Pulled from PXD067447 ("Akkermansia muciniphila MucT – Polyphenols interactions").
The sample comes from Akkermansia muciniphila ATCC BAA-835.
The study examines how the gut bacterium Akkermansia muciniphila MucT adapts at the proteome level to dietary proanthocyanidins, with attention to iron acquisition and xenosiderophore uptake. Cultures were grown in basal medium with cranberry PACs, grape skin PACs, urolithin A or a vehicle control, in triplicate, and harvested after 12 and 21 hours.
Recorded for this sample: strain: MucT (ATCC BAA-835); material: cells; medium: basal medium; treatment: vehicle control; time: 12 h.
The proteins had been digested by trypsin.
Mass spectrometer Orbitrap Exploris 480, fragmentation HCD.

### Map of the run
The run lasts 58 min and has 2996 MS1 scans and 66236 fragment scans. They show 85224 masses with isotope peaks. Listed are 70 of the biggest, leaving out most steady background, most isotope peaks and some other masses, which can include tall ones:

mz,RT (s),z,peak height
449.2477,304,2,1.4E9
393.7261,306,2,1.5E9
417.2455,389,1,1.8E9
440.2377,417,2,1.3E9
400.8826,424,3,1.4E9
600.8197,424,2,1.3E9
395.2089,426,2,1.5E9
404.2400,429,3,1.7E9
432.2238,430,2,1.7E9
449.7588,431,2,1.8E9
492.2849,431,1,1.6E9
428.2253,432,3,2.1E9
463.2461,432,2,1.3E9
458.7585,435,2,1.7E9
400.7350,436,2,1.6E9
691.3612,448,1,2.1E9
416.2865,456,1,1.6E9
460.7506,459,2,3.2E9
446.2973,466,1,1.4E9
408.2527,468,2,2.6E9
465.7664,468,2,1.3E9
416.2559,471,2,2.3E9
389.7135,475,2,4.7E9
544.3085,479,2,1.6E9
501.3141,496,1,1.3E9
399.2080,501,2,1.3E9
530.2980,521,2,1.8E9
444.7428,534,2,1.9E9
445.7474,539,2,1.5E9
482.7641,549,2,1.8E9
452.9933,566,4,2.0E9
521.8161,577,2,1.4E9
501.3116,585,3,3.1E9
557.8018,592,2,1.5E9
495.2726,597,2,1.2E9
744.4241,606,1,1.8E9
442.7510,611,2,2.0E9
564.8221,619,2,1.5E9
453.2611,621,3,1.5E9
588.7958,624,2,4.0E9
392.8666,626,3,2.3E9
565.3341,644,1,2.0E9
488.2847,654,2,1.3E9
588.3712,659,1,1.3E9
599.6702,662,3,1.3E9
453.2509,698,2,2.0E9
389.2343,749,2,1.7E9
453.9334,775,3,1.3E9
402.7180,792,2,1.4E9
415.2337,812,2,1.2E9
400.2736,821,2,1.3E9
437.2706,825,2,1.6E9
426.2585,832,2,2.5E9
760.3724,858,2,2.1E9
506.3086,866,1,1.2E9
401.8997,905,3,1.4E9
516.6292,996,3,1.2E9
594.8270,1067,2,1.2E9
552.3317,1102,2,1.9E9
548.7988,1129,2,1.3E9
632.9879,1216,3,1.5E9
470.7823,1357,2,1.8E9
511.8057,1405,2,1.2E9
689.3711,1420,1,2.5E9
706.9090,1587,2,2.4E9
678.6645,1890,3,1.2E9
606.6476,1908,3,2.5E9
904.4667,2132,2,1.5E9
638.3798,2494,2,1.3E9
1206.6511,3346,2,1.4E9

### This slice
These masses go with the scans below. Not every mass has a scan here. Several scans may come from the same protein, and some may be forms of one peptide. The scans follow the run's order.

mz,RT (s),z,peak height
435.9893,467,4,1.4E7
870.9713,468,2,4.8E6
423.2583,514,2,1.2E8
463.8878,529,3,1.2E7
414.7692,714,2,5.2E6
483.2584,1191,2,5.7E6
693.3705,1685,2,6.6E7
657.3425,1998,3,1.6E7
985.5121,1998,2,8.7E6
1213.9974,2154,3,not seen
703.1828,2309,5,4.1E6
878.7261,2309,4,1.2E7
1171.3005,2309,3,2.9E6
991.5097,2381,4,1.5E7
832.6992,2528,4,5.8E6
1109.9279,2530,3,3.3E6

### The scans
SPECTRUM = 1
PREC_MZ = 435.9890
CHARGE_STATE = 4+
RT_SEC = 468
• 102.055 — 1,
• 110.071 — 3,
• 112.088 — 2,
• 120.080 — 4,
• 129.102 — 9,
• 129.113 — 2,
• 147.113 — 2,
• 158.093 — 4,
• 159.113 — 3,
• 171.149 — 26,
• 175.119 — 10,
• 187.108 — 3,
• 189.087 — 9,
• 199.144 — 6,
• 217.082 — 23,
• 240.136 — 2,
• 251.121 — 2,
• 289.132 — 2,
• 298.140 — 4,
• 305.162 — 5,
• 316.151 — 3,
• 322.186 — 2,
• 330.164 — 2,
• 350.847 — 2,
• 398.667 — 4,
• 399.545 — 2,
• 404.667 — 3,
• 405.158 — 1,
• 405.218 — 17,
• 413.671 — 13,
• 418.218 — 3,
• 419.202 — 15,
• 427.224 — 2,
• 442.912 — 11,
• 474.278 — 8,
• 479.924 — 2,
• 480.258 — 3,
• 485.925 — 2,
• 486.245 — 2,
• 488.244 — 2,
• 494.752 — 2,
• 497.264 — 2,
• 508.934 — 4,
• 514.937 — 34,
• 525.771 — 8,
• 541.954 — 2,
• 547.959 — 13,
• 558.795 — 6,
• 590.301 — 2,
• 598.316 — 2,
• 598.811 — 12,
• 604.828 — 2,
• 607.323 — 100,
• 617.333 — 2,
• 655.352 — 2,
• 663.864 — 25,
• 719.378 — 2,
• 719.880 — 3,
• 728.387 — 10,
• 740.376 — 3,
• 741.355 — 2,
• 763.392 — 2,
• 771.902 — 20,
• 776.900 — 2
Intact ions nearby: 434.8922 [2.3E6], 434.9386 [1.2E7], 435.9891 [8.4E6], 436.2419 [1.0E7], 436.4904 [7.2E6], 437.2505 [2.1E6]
Interpreted peaks:
607.323  y10²⁺
514.937  y13³⁺
171.149  a2
663.864  y11²⁺
217.082  int(SE)
771.902  y13²⁺
405.218  y10³⁺
547.959  y14³⁺
598.811  y10-NH3²⁺
442.912  y11³⁺
175.119  y1
728.387  y12²⁺
189.087  int(SE-CO)
474.278  y4
199.144  b2
558.795  y9²⁺
158.093  y1-NH3
298.140  int(VSE-H2O)
719.880  y12-H2O²⁺ 13C
316.151  int(VSE)
187.108  int(VS)
159.113  int(VS-CO)
485.925  y12³⁺
719.378  y12-H2O²⁺
655.352  y11-NH3²⁺
330.164  int(SEL)
494.752  y8²⁺
598.316  y10-H2O²⁺
112.088  R-NH3 immonium
129.113  R immonium
763.392  y13-NH3²⁺
102.055  E immonium
Rank 1: VVSELPKDRQDKNGR (prob. 0.99)

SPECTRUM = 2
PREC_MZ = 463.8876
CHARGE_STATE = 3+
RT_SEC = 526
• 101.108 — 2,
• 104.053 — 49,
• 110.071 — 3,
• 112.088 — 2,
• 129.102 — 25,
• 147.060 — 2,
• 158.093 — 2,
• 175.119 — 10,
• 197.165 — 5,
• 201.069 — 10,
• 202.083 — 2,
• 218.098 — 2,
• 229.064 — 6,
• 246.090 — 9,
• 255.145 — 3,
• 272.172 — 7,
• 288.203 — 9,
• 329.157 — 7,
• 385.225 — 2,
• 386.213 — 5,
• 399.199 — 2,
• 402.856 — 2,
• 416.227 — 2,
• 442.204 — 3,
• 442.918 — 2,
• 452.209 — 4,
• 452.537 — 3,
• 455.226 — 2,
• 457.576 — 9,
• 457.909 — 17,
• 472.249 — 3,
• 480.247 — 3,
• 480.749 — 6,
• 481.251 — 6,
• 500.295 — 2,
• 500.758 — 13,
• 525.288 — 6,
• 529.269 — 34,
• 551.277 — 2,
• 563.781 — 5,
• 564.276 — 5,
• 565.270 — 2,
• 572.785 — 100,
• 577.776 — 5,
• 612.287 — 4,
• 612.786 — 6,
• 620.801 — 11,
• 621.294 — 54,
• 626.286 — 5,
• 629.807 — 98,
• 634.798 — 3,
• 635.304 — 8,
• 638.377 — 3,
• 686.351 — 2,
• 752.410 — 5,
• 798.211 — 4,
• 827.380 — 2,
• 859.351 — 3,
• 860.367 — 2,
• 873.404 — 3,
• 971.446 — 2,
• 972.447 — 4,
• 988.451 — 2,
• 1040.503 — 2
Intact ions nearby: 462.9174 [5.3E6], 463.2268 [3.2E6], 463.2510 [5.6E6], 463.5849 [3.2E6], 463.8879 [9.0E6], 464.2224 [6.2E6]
Interpreted peaks:
572.785  y10²⁺
629.807  y11²⁺
621.294  y11-NH3²⁺
104.053  M immonium
529.269  y9²⁺
500.758  y8²⁺
620.801  y11-H2O²⁺
175.119  y1
246.090  b2
272.172  y2
229.064  b2-NH3
525.288  y4-NH3
752.410  y6-NH3
386.213  y3
564.276  y10-NH3²⁺
563.781  y10-H2O²⁺
638.377  y5-NH3
255.145  y2-NH3
472.249  y7²⁺
158.093  y1-NH3
202.083  int(NS)
112.088  R-NH3 immonium
385.225  y6²⁺
218.098  a2
1040.503  y9-NH3
Rank 1: MNSGGC[+71.0371]NIRNPR (prob. 0.90)

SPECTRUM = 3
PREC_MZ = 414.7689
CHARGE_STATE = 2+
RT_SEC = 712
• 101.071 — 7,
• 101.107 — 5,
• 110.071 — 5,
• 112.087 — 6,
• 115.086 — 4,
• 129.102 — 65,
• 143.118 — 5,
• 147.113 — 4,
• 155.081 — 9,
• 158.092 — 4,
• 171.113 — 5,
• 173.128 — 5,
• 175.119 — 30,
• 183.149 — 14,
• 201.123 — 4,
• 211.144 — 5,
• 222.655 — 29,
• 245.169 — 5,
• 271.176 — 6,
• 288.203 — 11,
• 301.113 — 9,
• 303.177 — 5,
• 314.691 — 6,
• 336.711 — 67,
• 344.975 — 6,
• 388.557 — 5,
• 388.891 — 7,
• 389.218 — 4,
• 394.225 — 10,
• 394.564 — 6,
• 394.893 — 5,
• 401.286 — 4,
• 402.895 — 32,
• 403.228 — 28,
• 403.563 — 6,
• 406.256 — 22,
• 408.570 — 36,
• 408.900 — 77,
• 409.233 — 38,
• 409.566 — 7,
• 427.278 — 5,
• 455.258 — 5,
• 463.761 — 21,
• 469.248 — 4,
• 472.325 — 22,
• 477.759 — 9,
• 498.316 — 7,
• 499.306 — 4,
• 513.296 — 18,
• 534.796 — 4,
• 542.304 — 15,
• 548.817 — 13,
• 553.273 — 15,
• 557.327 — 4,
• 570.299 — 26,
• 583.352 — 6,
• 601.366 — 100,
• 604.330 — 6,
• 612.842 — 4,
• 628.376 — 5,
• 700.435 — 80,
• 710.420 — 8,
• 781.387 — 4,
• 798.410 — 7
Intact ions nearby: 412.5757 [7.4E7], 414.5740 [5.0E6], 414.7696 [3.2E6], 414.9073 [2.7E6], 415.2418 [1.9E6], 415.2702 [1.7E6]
Interpreted peaks:
601.366  y5
700.435  y6
175.119  y1
406.256  precursor-NH3²⁺
472.325  y4
288.203  y2
583.352  y5-H2O
112.087  R-NH3 immonium
101.107  a1
211.144  b2-NH3
158.092  y1-NH3
401.286  y3
Rank 1: KVEALIR (prob. 0.99)

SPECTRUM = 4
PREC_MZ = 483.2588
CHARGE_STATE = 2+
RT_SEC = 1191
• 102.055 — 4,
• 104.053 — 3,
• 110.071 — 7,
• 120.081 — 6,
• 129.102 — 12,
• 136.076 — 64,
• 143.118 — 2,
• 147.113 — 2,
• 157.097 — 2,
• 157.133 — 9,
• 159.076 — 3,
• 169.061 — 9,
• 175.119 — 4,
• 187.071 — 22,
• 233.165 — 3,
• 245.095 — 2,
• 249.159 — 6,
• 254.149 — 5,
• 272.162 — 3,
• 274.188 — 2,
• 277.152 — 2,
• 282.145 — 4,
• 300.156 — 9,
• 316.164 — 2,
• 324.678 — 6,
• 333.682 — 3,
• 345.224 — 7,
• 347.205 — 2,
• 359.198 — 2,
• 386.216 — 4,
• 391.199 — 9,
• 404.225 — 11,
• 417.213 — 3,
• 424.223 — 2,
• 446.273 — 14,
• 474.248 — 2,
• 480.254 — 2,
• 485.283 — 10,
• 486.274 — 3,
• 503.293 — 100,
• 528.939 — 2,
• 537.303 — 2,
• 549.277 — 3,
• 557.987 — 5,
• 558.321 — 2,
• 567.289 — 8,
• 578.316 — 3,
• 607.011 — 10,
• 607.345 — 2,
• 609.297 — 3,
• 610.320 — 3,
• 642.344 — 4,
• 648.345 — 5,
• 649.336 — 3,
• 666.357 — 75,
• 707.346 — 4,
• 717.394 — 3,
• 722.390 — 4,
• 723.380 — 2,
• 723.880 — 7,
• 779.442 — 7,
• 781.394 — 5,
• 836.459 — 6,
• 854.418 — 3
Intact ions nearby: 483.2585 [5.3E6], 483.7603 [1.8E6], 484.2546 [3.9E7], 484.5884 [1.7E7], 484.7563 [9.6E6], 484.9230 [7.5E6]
Interpreted peaks:
503.293  y5
666.357  y6
136.076  Y immonium
187.071  b2
446.273  y4
485.283  y5-H2O
300.156  b3
391.199  int(GLYG)
169.061  b2-H2O
345.224  y3
779.442  y7
836.459  y8
249.159  int(LY-CO)
324.678  y6-H2O²⁺
648.345  y6-H2O
282.145  b3-H2O
102.055  a1
386.216  int(GTAR)
333.682  y6²⁺
159.076  a2
649.336  y6-NH3
272.162  a3
474.248  precursor-H2O²⁺
274.188  y2
277.152  int(LY)
Rank 1: EGLYGTARV (prob. 0.99)

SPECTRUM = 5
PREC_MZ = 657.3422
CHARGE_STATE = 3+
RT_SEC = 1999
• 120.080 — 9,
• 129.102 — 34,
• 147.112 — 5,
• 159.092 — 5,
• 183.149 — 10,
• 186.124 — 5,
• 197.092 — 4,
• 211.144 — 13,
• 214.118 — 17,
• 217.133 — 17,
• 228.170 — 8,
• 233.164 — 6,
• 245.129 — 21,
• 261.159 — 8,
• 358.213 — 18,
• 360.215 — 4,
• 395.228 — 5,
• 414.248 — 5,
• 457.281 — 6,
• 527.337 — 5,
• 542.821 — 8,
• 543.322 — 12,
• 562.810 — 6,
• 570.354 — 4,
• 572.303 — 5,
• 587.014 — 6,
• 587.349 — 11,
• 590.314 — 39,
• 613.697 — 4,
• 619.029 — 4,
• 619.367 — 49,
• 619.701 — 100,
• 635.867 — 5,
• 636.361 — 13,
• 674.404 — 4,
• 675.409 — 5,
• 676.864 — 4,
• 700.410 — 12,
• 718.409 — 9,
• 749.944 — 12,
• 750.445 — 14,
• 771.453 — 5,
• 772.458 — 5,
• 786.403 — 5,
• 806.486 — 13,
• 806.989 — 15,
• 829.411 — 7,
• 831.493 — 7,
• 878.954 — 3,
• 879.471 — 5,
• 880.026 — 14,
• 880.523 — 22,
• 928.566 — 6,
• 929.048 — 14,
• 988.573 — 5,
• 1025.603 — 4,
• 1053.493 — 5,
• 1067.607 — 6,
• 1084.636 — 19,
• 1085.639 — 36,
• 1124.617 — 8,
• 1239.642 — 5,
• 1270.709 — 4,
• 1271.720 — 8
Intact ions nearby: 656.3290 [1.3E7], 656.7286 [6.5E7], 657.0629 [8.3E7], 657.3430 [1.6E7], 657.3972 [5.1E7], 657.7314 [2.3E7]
Interpreted peaks:
129.102  y1-H2O
214.118  b2
120.080  F immonium
1124.617  y10
829.411  y15²⁺
562.810  y10²⁺
1067.607  y9
1239.642  y11
186.124  a2
147.112  y1
395.228  y3
676.864  y12²⁺
197.092  b2-NH3
878.954  y16²⁺
Rank 1: VNVSSMLDGPGNYKITFK (prob. 0.90)
Another precursor seems to contribute: IPFIVKWPGVIKPGTTSK, 3+, precursor 656.73. Ions: b2 211.144, b3 358.213, y6 590.314, y7 718.409, y8 831.493, y11 1084.636, y12 1270.709

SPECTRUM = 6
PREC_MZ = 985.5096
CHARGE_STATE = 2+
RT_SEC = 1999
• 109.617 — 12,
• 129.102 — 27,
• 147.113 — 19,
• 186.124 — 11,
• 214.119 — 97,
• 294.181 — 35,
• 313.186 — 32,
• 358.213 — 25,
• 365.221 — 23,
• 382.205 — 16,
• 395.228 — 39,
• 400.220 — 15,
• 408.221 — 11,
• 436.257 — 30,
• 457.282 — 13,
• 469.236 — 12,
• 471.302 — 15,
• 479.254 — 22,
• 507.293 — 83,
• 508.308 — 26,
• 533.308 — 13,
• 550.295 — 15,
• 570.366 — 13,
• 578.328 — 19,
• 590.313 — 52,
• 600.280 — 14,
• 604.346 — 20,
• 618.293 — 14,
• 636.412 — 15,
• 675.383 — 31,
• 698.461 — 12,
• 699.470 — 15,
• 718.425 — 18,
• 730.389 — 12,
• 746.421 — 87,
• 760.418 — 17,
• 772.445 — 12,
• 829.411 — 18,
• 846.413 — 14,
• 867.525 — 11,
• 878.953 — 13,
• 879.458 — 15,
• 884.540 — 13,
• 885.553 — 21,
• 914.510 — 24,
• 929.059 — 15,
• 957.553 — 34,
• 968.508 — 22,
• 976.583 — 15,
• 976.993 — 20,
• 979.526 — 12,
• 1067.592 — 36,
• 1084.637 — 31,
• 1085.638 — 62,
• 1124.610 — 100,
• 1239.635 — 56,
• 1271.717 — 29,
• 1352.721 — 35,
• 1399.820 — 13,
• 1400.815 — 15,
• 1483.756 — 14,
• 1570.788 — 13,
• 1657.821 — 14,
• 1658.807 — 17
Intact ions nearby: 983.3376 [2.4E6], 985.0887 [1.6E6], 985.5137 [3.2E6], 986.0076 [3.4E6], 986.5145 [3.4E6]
The same neutral mass as scan 5, in a different charge state and at about the same time. Recurring here: scan 5's b2, y1, y3, y9, y10, y11, y15²⁺ and y16²⁺.
Interpreted peaks:
1124.610  y10
214.119  b2
1239.635  y11
395.228  y3
1067.592  y9
1352.721  y12
294.181  y2
313.186  b3
129.102  y1-H2O
508.308  y4
976.993  precursor-NH3²⁺
147.113  y1
829.411  y15²⁺
1658.807  b16-H2O
382.205  b4-H2O
636.412  y5
879.458  y16²⁺ 13C
400.220  b4
1657.821  y15
1483.756  y13
618.293  b6
846.413  b8
600.280  b6-H2O
1570.788  y14
878.953  y16²⁺
469.236  b5-H2O
186.124  a2
Rank 1: VNVSSMLDGPGNYKITFK (prob. 0.99)
Another precursor seems to contribute: IPFIVKWPGVIKPGTTSK, 2+, precursor 984.59. Ions: b3 358.213, b5 570.366, y6 590.313, b6 698.461, b7 884.540, y11 1084.637

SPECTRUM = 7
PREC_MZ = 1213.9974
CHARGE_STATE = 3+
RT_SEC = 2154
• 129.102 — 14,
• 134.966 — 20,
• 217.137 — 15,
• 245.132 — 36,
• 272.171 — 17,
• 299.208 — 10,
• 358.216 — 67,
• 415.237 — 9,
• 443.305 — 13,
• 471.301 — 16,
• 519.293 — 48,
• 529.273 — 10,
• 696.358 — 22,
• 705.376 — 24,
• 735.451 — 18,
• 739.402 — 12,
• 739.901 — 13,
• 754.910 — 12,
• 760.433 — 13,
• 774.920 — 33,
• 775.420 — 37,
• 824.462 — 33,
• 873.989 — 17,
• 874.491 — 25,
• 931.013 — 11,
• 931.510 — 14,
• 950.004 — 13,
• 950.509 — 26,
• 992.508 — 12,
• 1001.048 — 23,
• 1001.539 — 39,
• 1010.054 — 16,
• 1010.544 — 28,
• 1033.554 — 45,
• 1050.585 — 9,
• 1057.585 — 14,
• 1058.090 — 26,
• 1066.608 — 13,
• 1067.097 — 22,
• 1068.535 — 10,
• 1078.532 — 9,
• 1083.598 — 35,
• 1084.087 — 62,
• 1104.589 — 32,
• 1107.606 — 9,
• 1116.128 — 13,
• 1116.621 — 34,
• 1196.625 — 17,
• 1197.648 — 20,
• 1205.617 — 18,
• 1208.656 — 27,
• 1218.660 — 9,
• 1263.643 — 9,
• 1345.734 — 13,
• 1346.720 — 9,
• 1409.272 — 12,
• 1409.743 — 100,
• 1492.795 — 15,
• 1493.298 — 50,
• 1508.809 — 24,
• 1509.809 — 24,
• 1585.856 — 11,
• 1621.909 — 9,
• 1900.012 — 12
Interpreted peaks:
1409.743  y12
358.216  b3
1493.298  y28²⁺ 13C
1033.554  y9-NH3
1001.539  b20-NH3²⁺
775.420  b15²⁺ 13C
245.132  b2
1116.621  b22²⁺ 13C
824.462  b16²⁺
774.920  b15²⁺
950.509  b19-H2O²⁺
1058.090  b21-NH3²⁺
874.491  b17²⁺ 13C
1509.809  y13 13C
705.376  y12²⁺
1508.809  y13
1001.048  b20-H2O²⁺
1197.648  y10
735.451  y6
873.989  b17²⁺
471.301  b4
1010.054  b20²⁺
1492.795  y28²⁺
217.137  a2
931.510  b18²⁺ 13C
129.102  y1-H2O
1057.585  b21-H2O²⁺
1116.128  b22²⁺
443.305  y4-NH3
1345.734  b13-H2O
739.901  b14²⁺ 13C
1900.012  b19-H2O
739.402  b14²⁺
754.910  y13²⁺
931.013  b18²⁺
299.208  int(IGK)
1050.585  y9
1346.720  b13-NH3
1107.606  b22-NH3²⁺
1621.909  y14
Rank 1: MLLIGKPAPHFSANAVVNGTIVPDFSLDQFKGKK (prob. 0.90)

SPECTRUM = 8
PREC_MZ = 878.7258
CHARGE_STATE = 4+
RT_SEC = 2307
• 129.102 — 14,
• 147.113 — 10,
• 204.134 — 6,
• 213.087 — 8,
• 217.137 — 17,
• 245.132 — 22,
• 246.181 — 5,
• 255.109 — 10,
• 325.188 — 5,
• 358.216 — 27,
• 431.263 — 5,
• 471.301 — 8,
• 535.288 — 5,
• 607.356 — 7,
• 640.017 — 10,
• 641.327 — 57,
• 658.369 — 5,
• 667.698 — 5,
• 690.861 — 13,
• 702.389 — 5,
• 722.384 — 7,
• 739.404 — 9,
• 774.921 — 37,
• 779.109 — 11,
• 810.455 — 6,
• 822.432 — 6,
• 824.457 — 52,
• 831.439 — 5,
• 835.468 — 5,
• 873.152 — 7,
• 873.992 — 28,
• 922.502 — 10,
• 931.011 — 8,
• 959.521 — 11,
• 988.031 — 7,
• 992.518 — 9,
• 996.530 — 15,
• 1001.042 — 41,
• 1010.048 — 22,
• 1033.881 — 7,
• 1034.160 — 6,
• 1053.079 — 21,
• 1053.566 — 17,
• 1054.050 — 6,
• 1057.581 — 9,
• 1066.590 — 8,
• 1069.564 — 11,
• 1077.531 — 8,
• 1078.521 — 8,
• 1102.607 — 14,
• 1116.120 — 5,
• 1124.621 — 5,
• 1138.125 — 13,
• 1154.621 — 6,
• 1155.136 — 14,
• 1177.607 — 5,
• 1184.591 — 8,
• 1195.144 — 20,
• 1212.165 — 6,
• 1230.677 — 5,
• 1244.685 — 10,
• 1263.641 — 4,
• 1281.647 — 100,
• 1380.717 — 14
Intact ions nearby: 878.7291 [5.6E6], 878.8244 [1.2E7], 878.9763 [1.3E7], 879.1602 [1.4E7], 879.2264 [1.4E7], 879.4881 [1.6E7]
Against scan 7, the neutral mass is about 128.10 Da lighter. Recurring here: that scan's b4, b14²⁺, b15²⁺, b16²⁺, b17²⁺, b18²⁺, b20²⁺ and b22²⁺. Moved by the same mass, divided by the ion's charge: that scan's y6 to 607.356 (y5 here), y9 to 922.502 (y8 here), y10 to 1069.564 (y9 here), y12 to 1281.647 (y11 here), y12²⁺ to 641.327 (y11²⁺ here).
Interpreted peaks:
1281.647  y11
641.327  y11²⁺
824.457  b16²⁺
1001.042  b20-H2O²⁺
774.921  b15²⁺
873.992  b17²⁺
358.216  b3
1010.048  b20²⁺
245.132  b2
217.137  a2
129.102  y1-H2O
1380.717  y12
690.861  y12²⁺
959.521  b19²⁺
1069.564  y9
147.113  y1
922.502  y8
640.017  b19³⁺
739.404  b14²⁺
1057.581  b21-H2O²⁺
1184.591  y10
1066.590  b21²⁺
213.087  int(PD)
931.011  b18²⁺
471.301  b4
722.384  y6
607.356  y5
204.134  y2
835.468  y7
535.288  y9²⁺
1116.120  b22²⁺
1263.641  y11-H2O
Rank 1: MLLIGKPAPHFSANAVVNGTIVPDFSLDQFKGK (prob. 0.99)

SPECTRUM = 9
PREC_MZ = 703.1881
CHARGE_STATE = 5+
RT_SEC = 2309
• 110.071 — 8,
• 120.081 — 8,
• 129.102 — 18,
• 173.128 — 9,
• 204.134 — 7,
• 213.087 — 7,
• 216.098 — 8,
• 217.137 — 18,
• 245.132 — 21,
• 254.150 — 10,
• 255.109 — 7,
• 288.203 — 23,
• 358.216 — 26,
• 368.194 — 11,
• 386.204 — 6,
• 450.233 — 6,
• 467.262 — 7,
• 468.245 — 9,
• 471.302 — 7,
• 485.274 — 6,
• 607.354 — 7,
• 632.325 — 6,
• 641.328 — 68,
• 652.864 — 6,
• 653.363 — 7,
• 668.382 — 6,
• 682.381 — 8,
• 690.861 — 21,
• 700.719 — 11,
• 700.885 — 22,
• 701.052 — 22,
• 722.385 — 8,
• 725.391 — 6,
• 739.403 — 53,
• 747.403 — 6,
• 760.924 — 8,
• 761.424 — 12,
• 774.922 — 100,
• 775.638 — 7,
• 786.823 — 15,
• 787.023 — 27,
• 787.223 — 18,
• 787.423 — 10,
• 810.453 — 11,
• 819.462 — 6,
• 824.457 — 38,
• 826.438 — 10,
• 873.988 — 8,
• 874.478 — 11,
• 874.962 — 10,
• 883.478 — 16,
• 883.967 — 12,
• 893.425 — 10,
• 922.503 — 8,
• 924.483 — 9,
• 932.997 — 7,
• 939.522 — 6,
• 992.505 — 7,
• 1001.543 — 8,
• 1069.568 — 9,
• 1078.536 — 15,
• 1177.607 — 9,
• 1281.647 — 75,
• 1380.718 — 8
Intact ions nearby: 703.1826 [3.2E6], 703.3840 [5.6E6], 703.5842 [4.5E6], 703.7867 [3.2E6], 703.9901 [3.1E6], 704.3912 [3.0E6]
Same neutral mass as scan 8, in a different charge state and at about the same time. Recurring here: scan 8's y5, y6, y8, y9, y11, y11²⁺, y12 and y12²⁺.
Interpreted peaks:
774.922  b15²⁺
1281.647  y11
641.328  y11²⁺
739.403  b14²⁺
824.457  b16²⁺
358.216  b3
245.132  b2
690.861  y12²⁺
217.137  a2
129.102  y1-H2O
826.438  y15²⁺
1069.568  y9
924.483  y17-NH3²⁺
722.385  y6
682.381  b13²⁺
922.503  y8
1380.718  y12
873.988  b17²⁺
110.071  H immonium
120.081  F immonium
607.354  y5
932.997  y17²⁺
213.087  int(PD)
204.134  y2
471.302  b4
632.325  y11-H2O²⁺
747.403  y13²⁺
386.204  int(NGTI)
Rank 1: MLLIGKPAPHFSANAVVNGTIVPDFSLDQFKGK (prob. 0.90)

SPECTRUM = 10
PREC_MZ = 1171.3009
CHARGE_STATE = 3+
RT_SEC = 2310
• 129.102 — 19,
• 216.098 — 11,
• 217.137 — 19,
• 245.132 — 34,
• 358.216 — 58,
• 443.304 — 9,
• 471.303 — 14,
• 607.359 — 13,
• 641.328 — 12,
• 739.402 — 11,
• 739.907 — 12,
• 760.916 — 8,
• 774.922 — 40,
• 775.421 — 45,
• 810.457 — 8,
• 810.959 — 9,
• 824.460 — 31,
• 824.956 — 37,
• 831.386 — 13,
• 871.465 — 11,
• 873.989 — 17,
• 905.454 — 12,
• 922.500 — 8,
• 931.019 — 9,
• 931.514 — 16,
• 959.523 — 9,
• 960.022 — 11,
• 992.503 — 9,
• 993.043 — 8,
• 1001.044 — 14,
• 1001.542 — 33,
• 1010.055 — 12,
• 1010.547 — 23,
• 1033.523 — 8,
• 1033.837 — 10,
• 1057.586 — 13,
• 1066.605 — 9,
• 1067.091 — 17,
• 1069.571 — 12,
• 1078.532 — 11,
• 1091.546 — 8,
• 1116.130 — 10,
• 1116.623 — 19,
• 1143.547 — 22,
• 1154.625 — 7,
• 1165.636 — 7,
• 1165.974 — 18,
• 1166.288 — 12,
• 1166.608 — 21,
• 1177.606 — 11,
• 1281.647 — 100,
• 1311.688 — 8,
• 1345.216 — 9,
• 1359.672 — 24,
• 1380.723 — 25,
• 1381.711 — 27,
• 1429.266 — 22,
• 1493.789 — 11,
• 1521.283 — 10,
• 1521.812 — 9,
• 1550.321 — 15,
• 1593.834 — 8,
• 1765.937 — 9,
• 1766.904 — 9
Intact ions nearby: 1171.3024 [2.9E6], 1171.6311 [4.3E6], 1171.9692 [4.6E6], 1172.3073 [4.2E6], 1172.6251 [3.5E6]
Same neutral mass as scan 8, in a different charge state and at about the same time. Shared peaks include scan 8's b21²⁺, b22²⁺, y5, y8, y9, y11, y11²⁺ and y12.
Interpreted peaks:
1281.647  y11
358.216  b3
775.421  b15²⁺ 13C
774.922  b15²⁺
824.956  b16²⁺ 13C
245.132  b2
1001.542  b20-NH3²⁺
824.460  b16²⁺
1380.723  y12
129.102  y1-H2O
217.137  a2
1116.623  b22²⁺ 13C
1165.974  precursor-NH3³⁺ 13C
873.989  b17²⁺
931.514  b18²⁺ 13C
471.303  b4
1001.044  b20-H2O²⁺
1057.586  b21-H2O²⁺
607.359  y5
1069.571  y9
641.328  y11²⁺
1010.055  b20²⁺
739.907  b14²⁺ 13C
960.022  b19²⁺ 13C
1493.789  y13
739.402  b14²⁺
1521.283  y29²⁺
1116.130  b22²⁺
1765.937  y16
443.304  a4
1066.605  b21²⁺
959.523  b19²⁺
931.019  b18²⁺
922.500  y8
1165.636  precursor-NH3³⁺
Rank 1: MLLIGKPAPHFSANAVVNGTIVPDFSLDQFKGK (prob. 0.90)

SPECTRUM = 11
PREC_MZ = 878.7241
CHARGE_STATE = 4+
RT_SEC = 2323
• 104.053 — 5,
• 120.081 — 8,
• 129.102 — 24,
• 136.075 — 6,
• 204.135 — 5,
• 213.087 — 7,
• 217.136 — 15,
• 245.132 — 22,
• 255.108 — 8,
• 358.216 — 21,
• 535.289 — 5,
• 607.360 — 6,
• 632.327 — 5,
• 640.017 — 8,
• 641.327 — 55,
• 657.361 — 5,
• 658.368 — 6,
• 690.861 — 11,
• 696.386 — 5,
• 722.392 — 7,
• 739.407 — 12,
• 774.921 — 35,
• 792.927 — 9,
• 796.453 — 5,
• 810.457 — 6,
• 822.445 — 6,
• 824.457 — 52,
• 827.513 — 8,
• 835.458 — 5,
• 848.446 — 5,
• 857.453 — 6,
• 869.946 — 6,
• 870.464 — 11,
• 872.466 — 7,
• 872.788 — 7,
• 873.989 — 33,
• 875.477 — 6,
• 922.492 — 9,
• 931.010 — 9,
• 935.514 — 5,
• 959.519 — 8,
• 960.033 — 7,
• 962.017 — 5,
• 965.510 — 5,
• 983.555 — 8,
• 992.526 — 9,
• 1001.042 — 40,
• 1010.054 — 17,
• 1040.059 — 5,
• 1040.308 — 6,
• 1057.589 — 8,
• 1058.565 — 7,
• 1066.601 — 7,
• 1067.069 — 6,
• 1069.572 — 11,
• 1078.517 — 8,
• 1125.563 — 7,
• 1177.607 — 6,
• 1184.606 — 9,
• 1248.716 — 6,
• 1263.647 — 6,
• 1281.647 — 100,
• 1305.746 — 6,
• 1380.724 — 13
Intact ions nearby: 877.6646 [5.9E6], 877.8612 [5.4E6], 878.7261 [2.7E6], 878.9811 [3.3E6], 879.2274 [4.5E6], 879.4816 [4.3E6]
Same precursor as scan 8 and at about the same time. Shared peaks include scan 8's y8, y9, y9²⁺, y10, y11, y11²⁺, y12 and y12²⁺.
Interpreted peaks:
1281.647  y11
641.327  y11²⁺
824.457  b16²⁺
1001.042  b20-H2O²⁺
774.921  b15²⁺
873.989  b17²⁺
129.102  y1-H2O
245.132  b2
358.216  b3
1010.054  b20²⁺
217.136  a2
1380.724  y12
739.407  b14²⁺
690.861  y12²⁺
1069.572  y9
931.010  b18²⁺
922.492  y8
1184.606  y10
1057.589  b21-H2O²⁺
959.519  b19²⁺
640.017  b19³⁺
120.081  F immonium
213.087  int(PD)
722.392  y6
1066.601  b21²⁺
607.360  y5
1263.647  y11-H2O
835.458  y7
204.135  y2
104.053  M immonium
632.327  y11-H2O²⁺
535.289  y9²⁺
Rank 1: MLLIGKPAPHFSANAVVNGTIVPDFSLDQFKGK (prob. 0.99)

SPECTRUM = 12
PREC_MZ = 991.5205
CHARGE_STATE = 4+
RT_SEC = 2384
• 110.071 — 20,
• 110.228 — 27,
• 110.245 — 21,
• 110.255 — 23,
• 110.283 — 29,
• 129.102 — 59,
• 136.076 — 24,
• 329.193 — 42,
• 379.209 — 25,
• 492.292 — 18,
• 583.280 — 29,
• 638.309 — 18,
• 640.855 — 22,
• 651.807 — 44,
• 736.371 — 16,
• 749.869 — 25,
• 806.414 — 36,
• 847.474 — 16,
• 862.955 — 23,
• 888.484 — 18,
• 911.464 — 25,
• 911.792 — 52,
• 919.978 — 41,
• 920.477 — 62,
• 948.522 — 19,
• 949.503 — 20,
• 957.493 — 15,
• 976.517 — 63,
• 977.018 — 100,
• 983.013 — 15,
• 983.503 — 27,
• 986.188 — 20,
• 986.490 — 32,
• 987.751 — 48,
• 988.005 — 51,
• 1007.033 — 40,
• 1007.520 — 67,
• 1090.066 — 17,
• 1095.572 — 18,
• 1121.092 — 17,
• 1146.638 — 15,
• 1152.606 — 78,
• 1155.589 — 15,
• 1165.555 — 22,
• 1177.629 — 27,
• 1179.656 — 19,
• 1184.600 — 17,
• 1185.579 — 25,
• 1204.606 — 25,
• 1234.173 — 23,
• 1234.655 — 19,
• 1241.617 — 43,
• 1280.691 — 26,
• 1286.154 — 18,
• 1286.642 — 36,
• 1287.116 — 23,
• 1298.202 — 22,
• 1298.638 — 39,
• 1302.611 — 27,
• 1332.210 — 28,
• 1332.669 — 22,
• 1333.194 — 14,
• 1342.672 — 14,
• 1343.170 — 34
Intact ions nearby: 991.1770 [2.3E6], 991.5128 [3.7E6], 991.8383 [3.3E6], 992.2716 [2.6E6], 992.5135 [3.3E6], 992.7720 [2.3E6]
Interpreted peaks: no ion series assigned
Rank 1: not identified

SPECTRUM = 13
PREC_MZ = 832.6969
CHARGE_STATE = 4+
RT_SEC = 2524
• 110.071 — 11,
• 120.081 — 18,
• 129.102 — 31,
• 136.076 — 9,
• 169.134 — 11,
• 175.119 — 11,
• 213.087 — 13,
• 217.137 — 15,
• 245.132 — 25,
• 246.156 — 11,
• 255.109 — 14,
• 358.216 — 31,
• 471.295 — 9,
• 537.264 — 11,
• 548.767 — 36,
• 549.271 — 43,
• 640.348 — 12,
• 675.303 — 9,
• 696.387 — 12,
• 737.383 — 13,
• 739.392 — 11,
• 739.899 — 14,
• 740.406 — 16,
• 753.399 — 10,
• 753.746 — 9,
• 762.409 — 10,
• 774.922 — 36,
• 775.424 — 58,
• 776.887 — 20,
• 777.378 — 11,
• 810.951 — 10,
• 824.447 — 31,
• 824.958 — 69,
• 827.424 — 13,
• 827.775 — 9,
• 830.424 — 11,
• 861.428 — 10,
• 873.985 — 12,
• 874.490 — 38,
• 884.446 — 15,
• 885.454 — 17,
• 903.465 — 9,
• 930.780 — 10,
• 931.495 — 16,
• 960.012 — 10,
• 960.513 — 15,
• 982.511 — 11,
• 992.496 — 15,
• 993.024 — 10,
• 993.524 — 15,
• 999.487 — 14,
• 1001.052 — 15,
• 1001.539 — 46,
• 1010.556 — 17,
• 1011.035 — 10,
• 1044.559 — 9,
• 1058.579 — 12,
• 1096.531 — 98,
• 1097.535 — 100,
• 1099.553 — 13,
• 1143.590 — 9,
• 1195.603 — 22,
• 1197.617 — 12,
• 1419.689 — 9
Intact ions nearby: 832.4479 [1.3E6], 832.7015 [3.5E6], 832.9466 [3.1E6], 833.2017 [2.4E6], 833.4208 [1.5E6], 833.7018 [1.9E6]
Compared with scan 11, the neutral mass is about 184.11 Da lighter. Shared peaks include that scan's b2, b3, b14²⁺, b15²⁺, b16²⁺ and b17²⁺.
Interpreted peaks:
1097.535  y9 13C
1096.531  y9
775.424  b15²⁺ 13C
1001.539  b20-H2O²⁺
549.271  y9²⁺ 13C
548.767  y9²⁺
774.922  b15²⁺
824.447  b16²⁺
358.216  b3
129.102  y1-H2O
245.132  b2
1195.603  y10
120.081  F immonium
1010.556  b20²⁺
885.454  y7 13C
931.495  b18²⁺
740.406  b14²⁺ 13C2
960.513  b19²⁺ 13C
217.137  a2
884.446  y7
999.487  y8
739.899  b14²⁺ 13C
737.383  y6
213.087  int(PD)
873.985  b17²⁺
640.348  b19³⁺
1058.579  b21-NH3²⁺
537.264  y4
110.071  H immonium
739.392  b14²⁺
960.012  b19²⁺
471.295  b4
Rank 1: MLLIGKPAPHFSANAVVN[+0.9840]GTIVPDFSLDQFK (prob. 0.55); MLLIGKPAPHFSANAVVNGTIVPDFSLDQFK via the M+1 peak (prob. 0.30); MLLIGKPAPHFSAN[+0.9840]AVVNGTIVPDFSLDQFK (prob. 0.05)

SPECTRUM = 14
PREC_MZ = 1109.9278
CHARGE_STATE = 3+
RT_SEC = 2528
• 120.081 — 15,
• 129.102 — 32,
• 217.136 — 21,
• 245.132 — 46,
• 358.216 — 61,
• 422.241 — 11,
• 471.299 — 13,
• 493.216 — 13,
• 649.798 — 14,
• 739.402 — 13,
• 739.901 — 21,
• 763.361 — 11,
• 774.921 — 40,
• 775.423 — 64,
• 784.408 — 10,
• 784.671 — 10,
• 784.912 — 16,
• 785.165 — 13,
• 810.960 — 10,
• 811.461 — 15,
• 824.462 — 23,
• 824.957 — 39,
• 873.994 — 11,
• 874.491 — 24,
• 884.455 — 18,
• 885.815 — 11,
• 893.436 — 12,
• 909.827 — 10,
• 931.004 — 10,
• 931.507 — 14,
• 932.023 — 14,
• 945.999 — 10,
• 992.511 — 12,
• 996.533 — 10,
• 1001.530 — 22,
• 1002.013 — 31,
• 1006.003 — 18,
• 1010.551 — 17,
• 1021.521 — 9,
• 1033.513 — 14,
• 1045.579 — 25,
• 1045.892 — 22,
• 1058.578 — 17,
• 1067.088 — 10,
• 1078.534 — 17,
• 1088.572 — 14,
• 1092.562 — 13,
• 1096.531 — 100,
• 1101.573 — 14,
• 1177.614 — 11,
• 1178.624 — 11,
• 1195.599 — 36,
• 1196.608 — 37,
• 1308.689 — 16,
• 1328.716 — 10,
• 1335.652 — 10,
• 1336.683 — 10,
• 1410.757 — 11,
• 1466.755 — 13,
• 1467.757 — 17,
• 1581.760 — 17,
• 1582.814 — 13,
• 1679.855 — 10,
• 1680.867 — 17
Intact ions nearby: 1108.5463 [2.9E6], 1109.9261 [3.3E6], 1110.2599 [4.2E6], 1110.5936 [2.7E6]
Compared with scan 11, the neutral mass is about 184.11 Da lighter. Recurring here: that scan's b2, b3, b14²⁺, b15²⁺, b16²⁺ and b17²⁺.
Interpreted peaks:
1096.531  y9
775.423  b15²⁺ 13C
358.216  b3
245.132  b2
774.921  b15²⁺
824.957  b16²⁺ 13C
1196.608  y10 13C
1195.599  y10
129.102  y1-H2O
1002.013  b20-NH3²⁺
824.462  b16²⁺
1001.530  b20-H2O²⁺
217.136  a2
739.901  b14²⁺ 13C
884.455  y7
1467.757  y13 13C
1581.760  y14
1010.551  b20²⁺
1058.578  b21-NH3²⁺
1078.534  y9-H2O
1680.867  y15
1308.689  y11
120.081  F immonium
931.507  b18²⁺
1466.755  y13
471.299  b4
739.402  b14²⁺
1582.814  b30-NH3²⁺
873.994  b17²⁺
422.241  y3
1067.088  b21²⁺
1336.683  y25²⁺
Rank 1: MLLIGKPAPHFSANAVVN[+0.9840]GTIVPDFSLDQFK (prob. 0.90)

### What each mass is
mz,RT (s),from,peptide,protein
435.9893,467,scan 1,VVSELPKDRQDKNGR,Glycosyl hydrolase family 98 putative carbohydrate-binding module domain-containing protein (B2UL84)
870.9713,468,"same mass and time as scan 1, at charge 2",VVSELPKDRQDKNGR,Glycosyl hydrolase family 98 putative carbohydrate-binding module domain-containing protein (B2UL84)
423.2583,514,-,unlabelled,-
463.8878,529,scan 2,MNSGGC[+71.0371]NIRNPR,Glycosyl hydrolase family 98 putative carbohydrate-binding module domain-containing protein (B2UL84)
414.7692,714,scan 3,KVEALIR,nadD
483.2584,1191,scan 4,EGLYGTARV,nadD
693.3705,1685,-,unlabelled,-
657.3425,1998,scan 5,VNVSSMLDGPGNYKITFK,Glycosyl hydrolase family 98 putative carbohydrate-binding module domain-containing protein (B2UL84)
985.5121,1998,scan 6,VNVSSMLDGPGNYKITFK,Glycosyl hydrolase family 98 putative carbohydrate-binding module domain-containing protein (B2UL84)
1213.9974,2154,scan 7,MLLIGKPAPHFSANAVVNGTIVPDFSLDQFKGKK,Alkyl hydroperoxide reductase/ Thiol specific antioxidant/ Mal allergen (B2UKM2)
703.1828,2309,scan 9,MLLIGKPAPHFSANAVVNGTIVPDFSLDQFKGK,Alkyl hydroperoxide reductase/ Thiol specific antioxidant/ Mal allergen (B2UKM2)
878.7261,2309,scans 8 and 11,MLLIGKPAPHFSANAVVNGTIVPDFSLDQFKGK,Alkyl hydroperoxide reductase/ Thiol specific antioxidant/ Mal allergen (B2UKM2)
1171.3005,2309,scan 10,MLLIGKPAPHFSANAVVNGTIVPDFSLDQFKGK,Alkyl hydroperoxide reductase/ Thiol specific antioxidant/ Mal allergen (B2UKM2)
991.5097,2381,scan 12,unlabelled,-
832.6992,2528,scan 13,MLLIGKPAPHFSANAVVN[+0.9840]GTIVPDFSLDQFK (uncertain),Alkyl hydroperoxide reductase/ Thiol specific antioxidant/ Mal allergen (B2UKM2)
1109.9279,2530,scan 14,MLLIGKPAPHFSANAVVN[+0.9840]GTIVPDFSLDQFK,Alkyl hydroperoxide reductase/ Thiol specific antioxidant/ Mal allergen (B2UKM2)

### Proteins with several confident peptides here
- Scans 1, 2, 5 and 6: 3 peptides of Glycosyl hydrolase family 98 putative carbohydrate-binding module domain-containing protein (Amuc_0026, B2UL84). These scans cover residues 319-348 and 355-369 of its 405 residues.
- Scans 3 and 4: 2 peptides of Probable nicotinate-nucleotide adenylyltransferase (nadD, B2UNB7). These scans cover residues 177-183 and 185-193 of its 193 residues.
- Scans 7, 8, 9, 10, 11, 13 and 14: 3 peptides of Alkyl hydroperoxide reductase/ Thiol specific antioxidant/ Mal allergen (Amuc_1321, B2UKM2). These scans cover residues 1-34 of its 207 residues.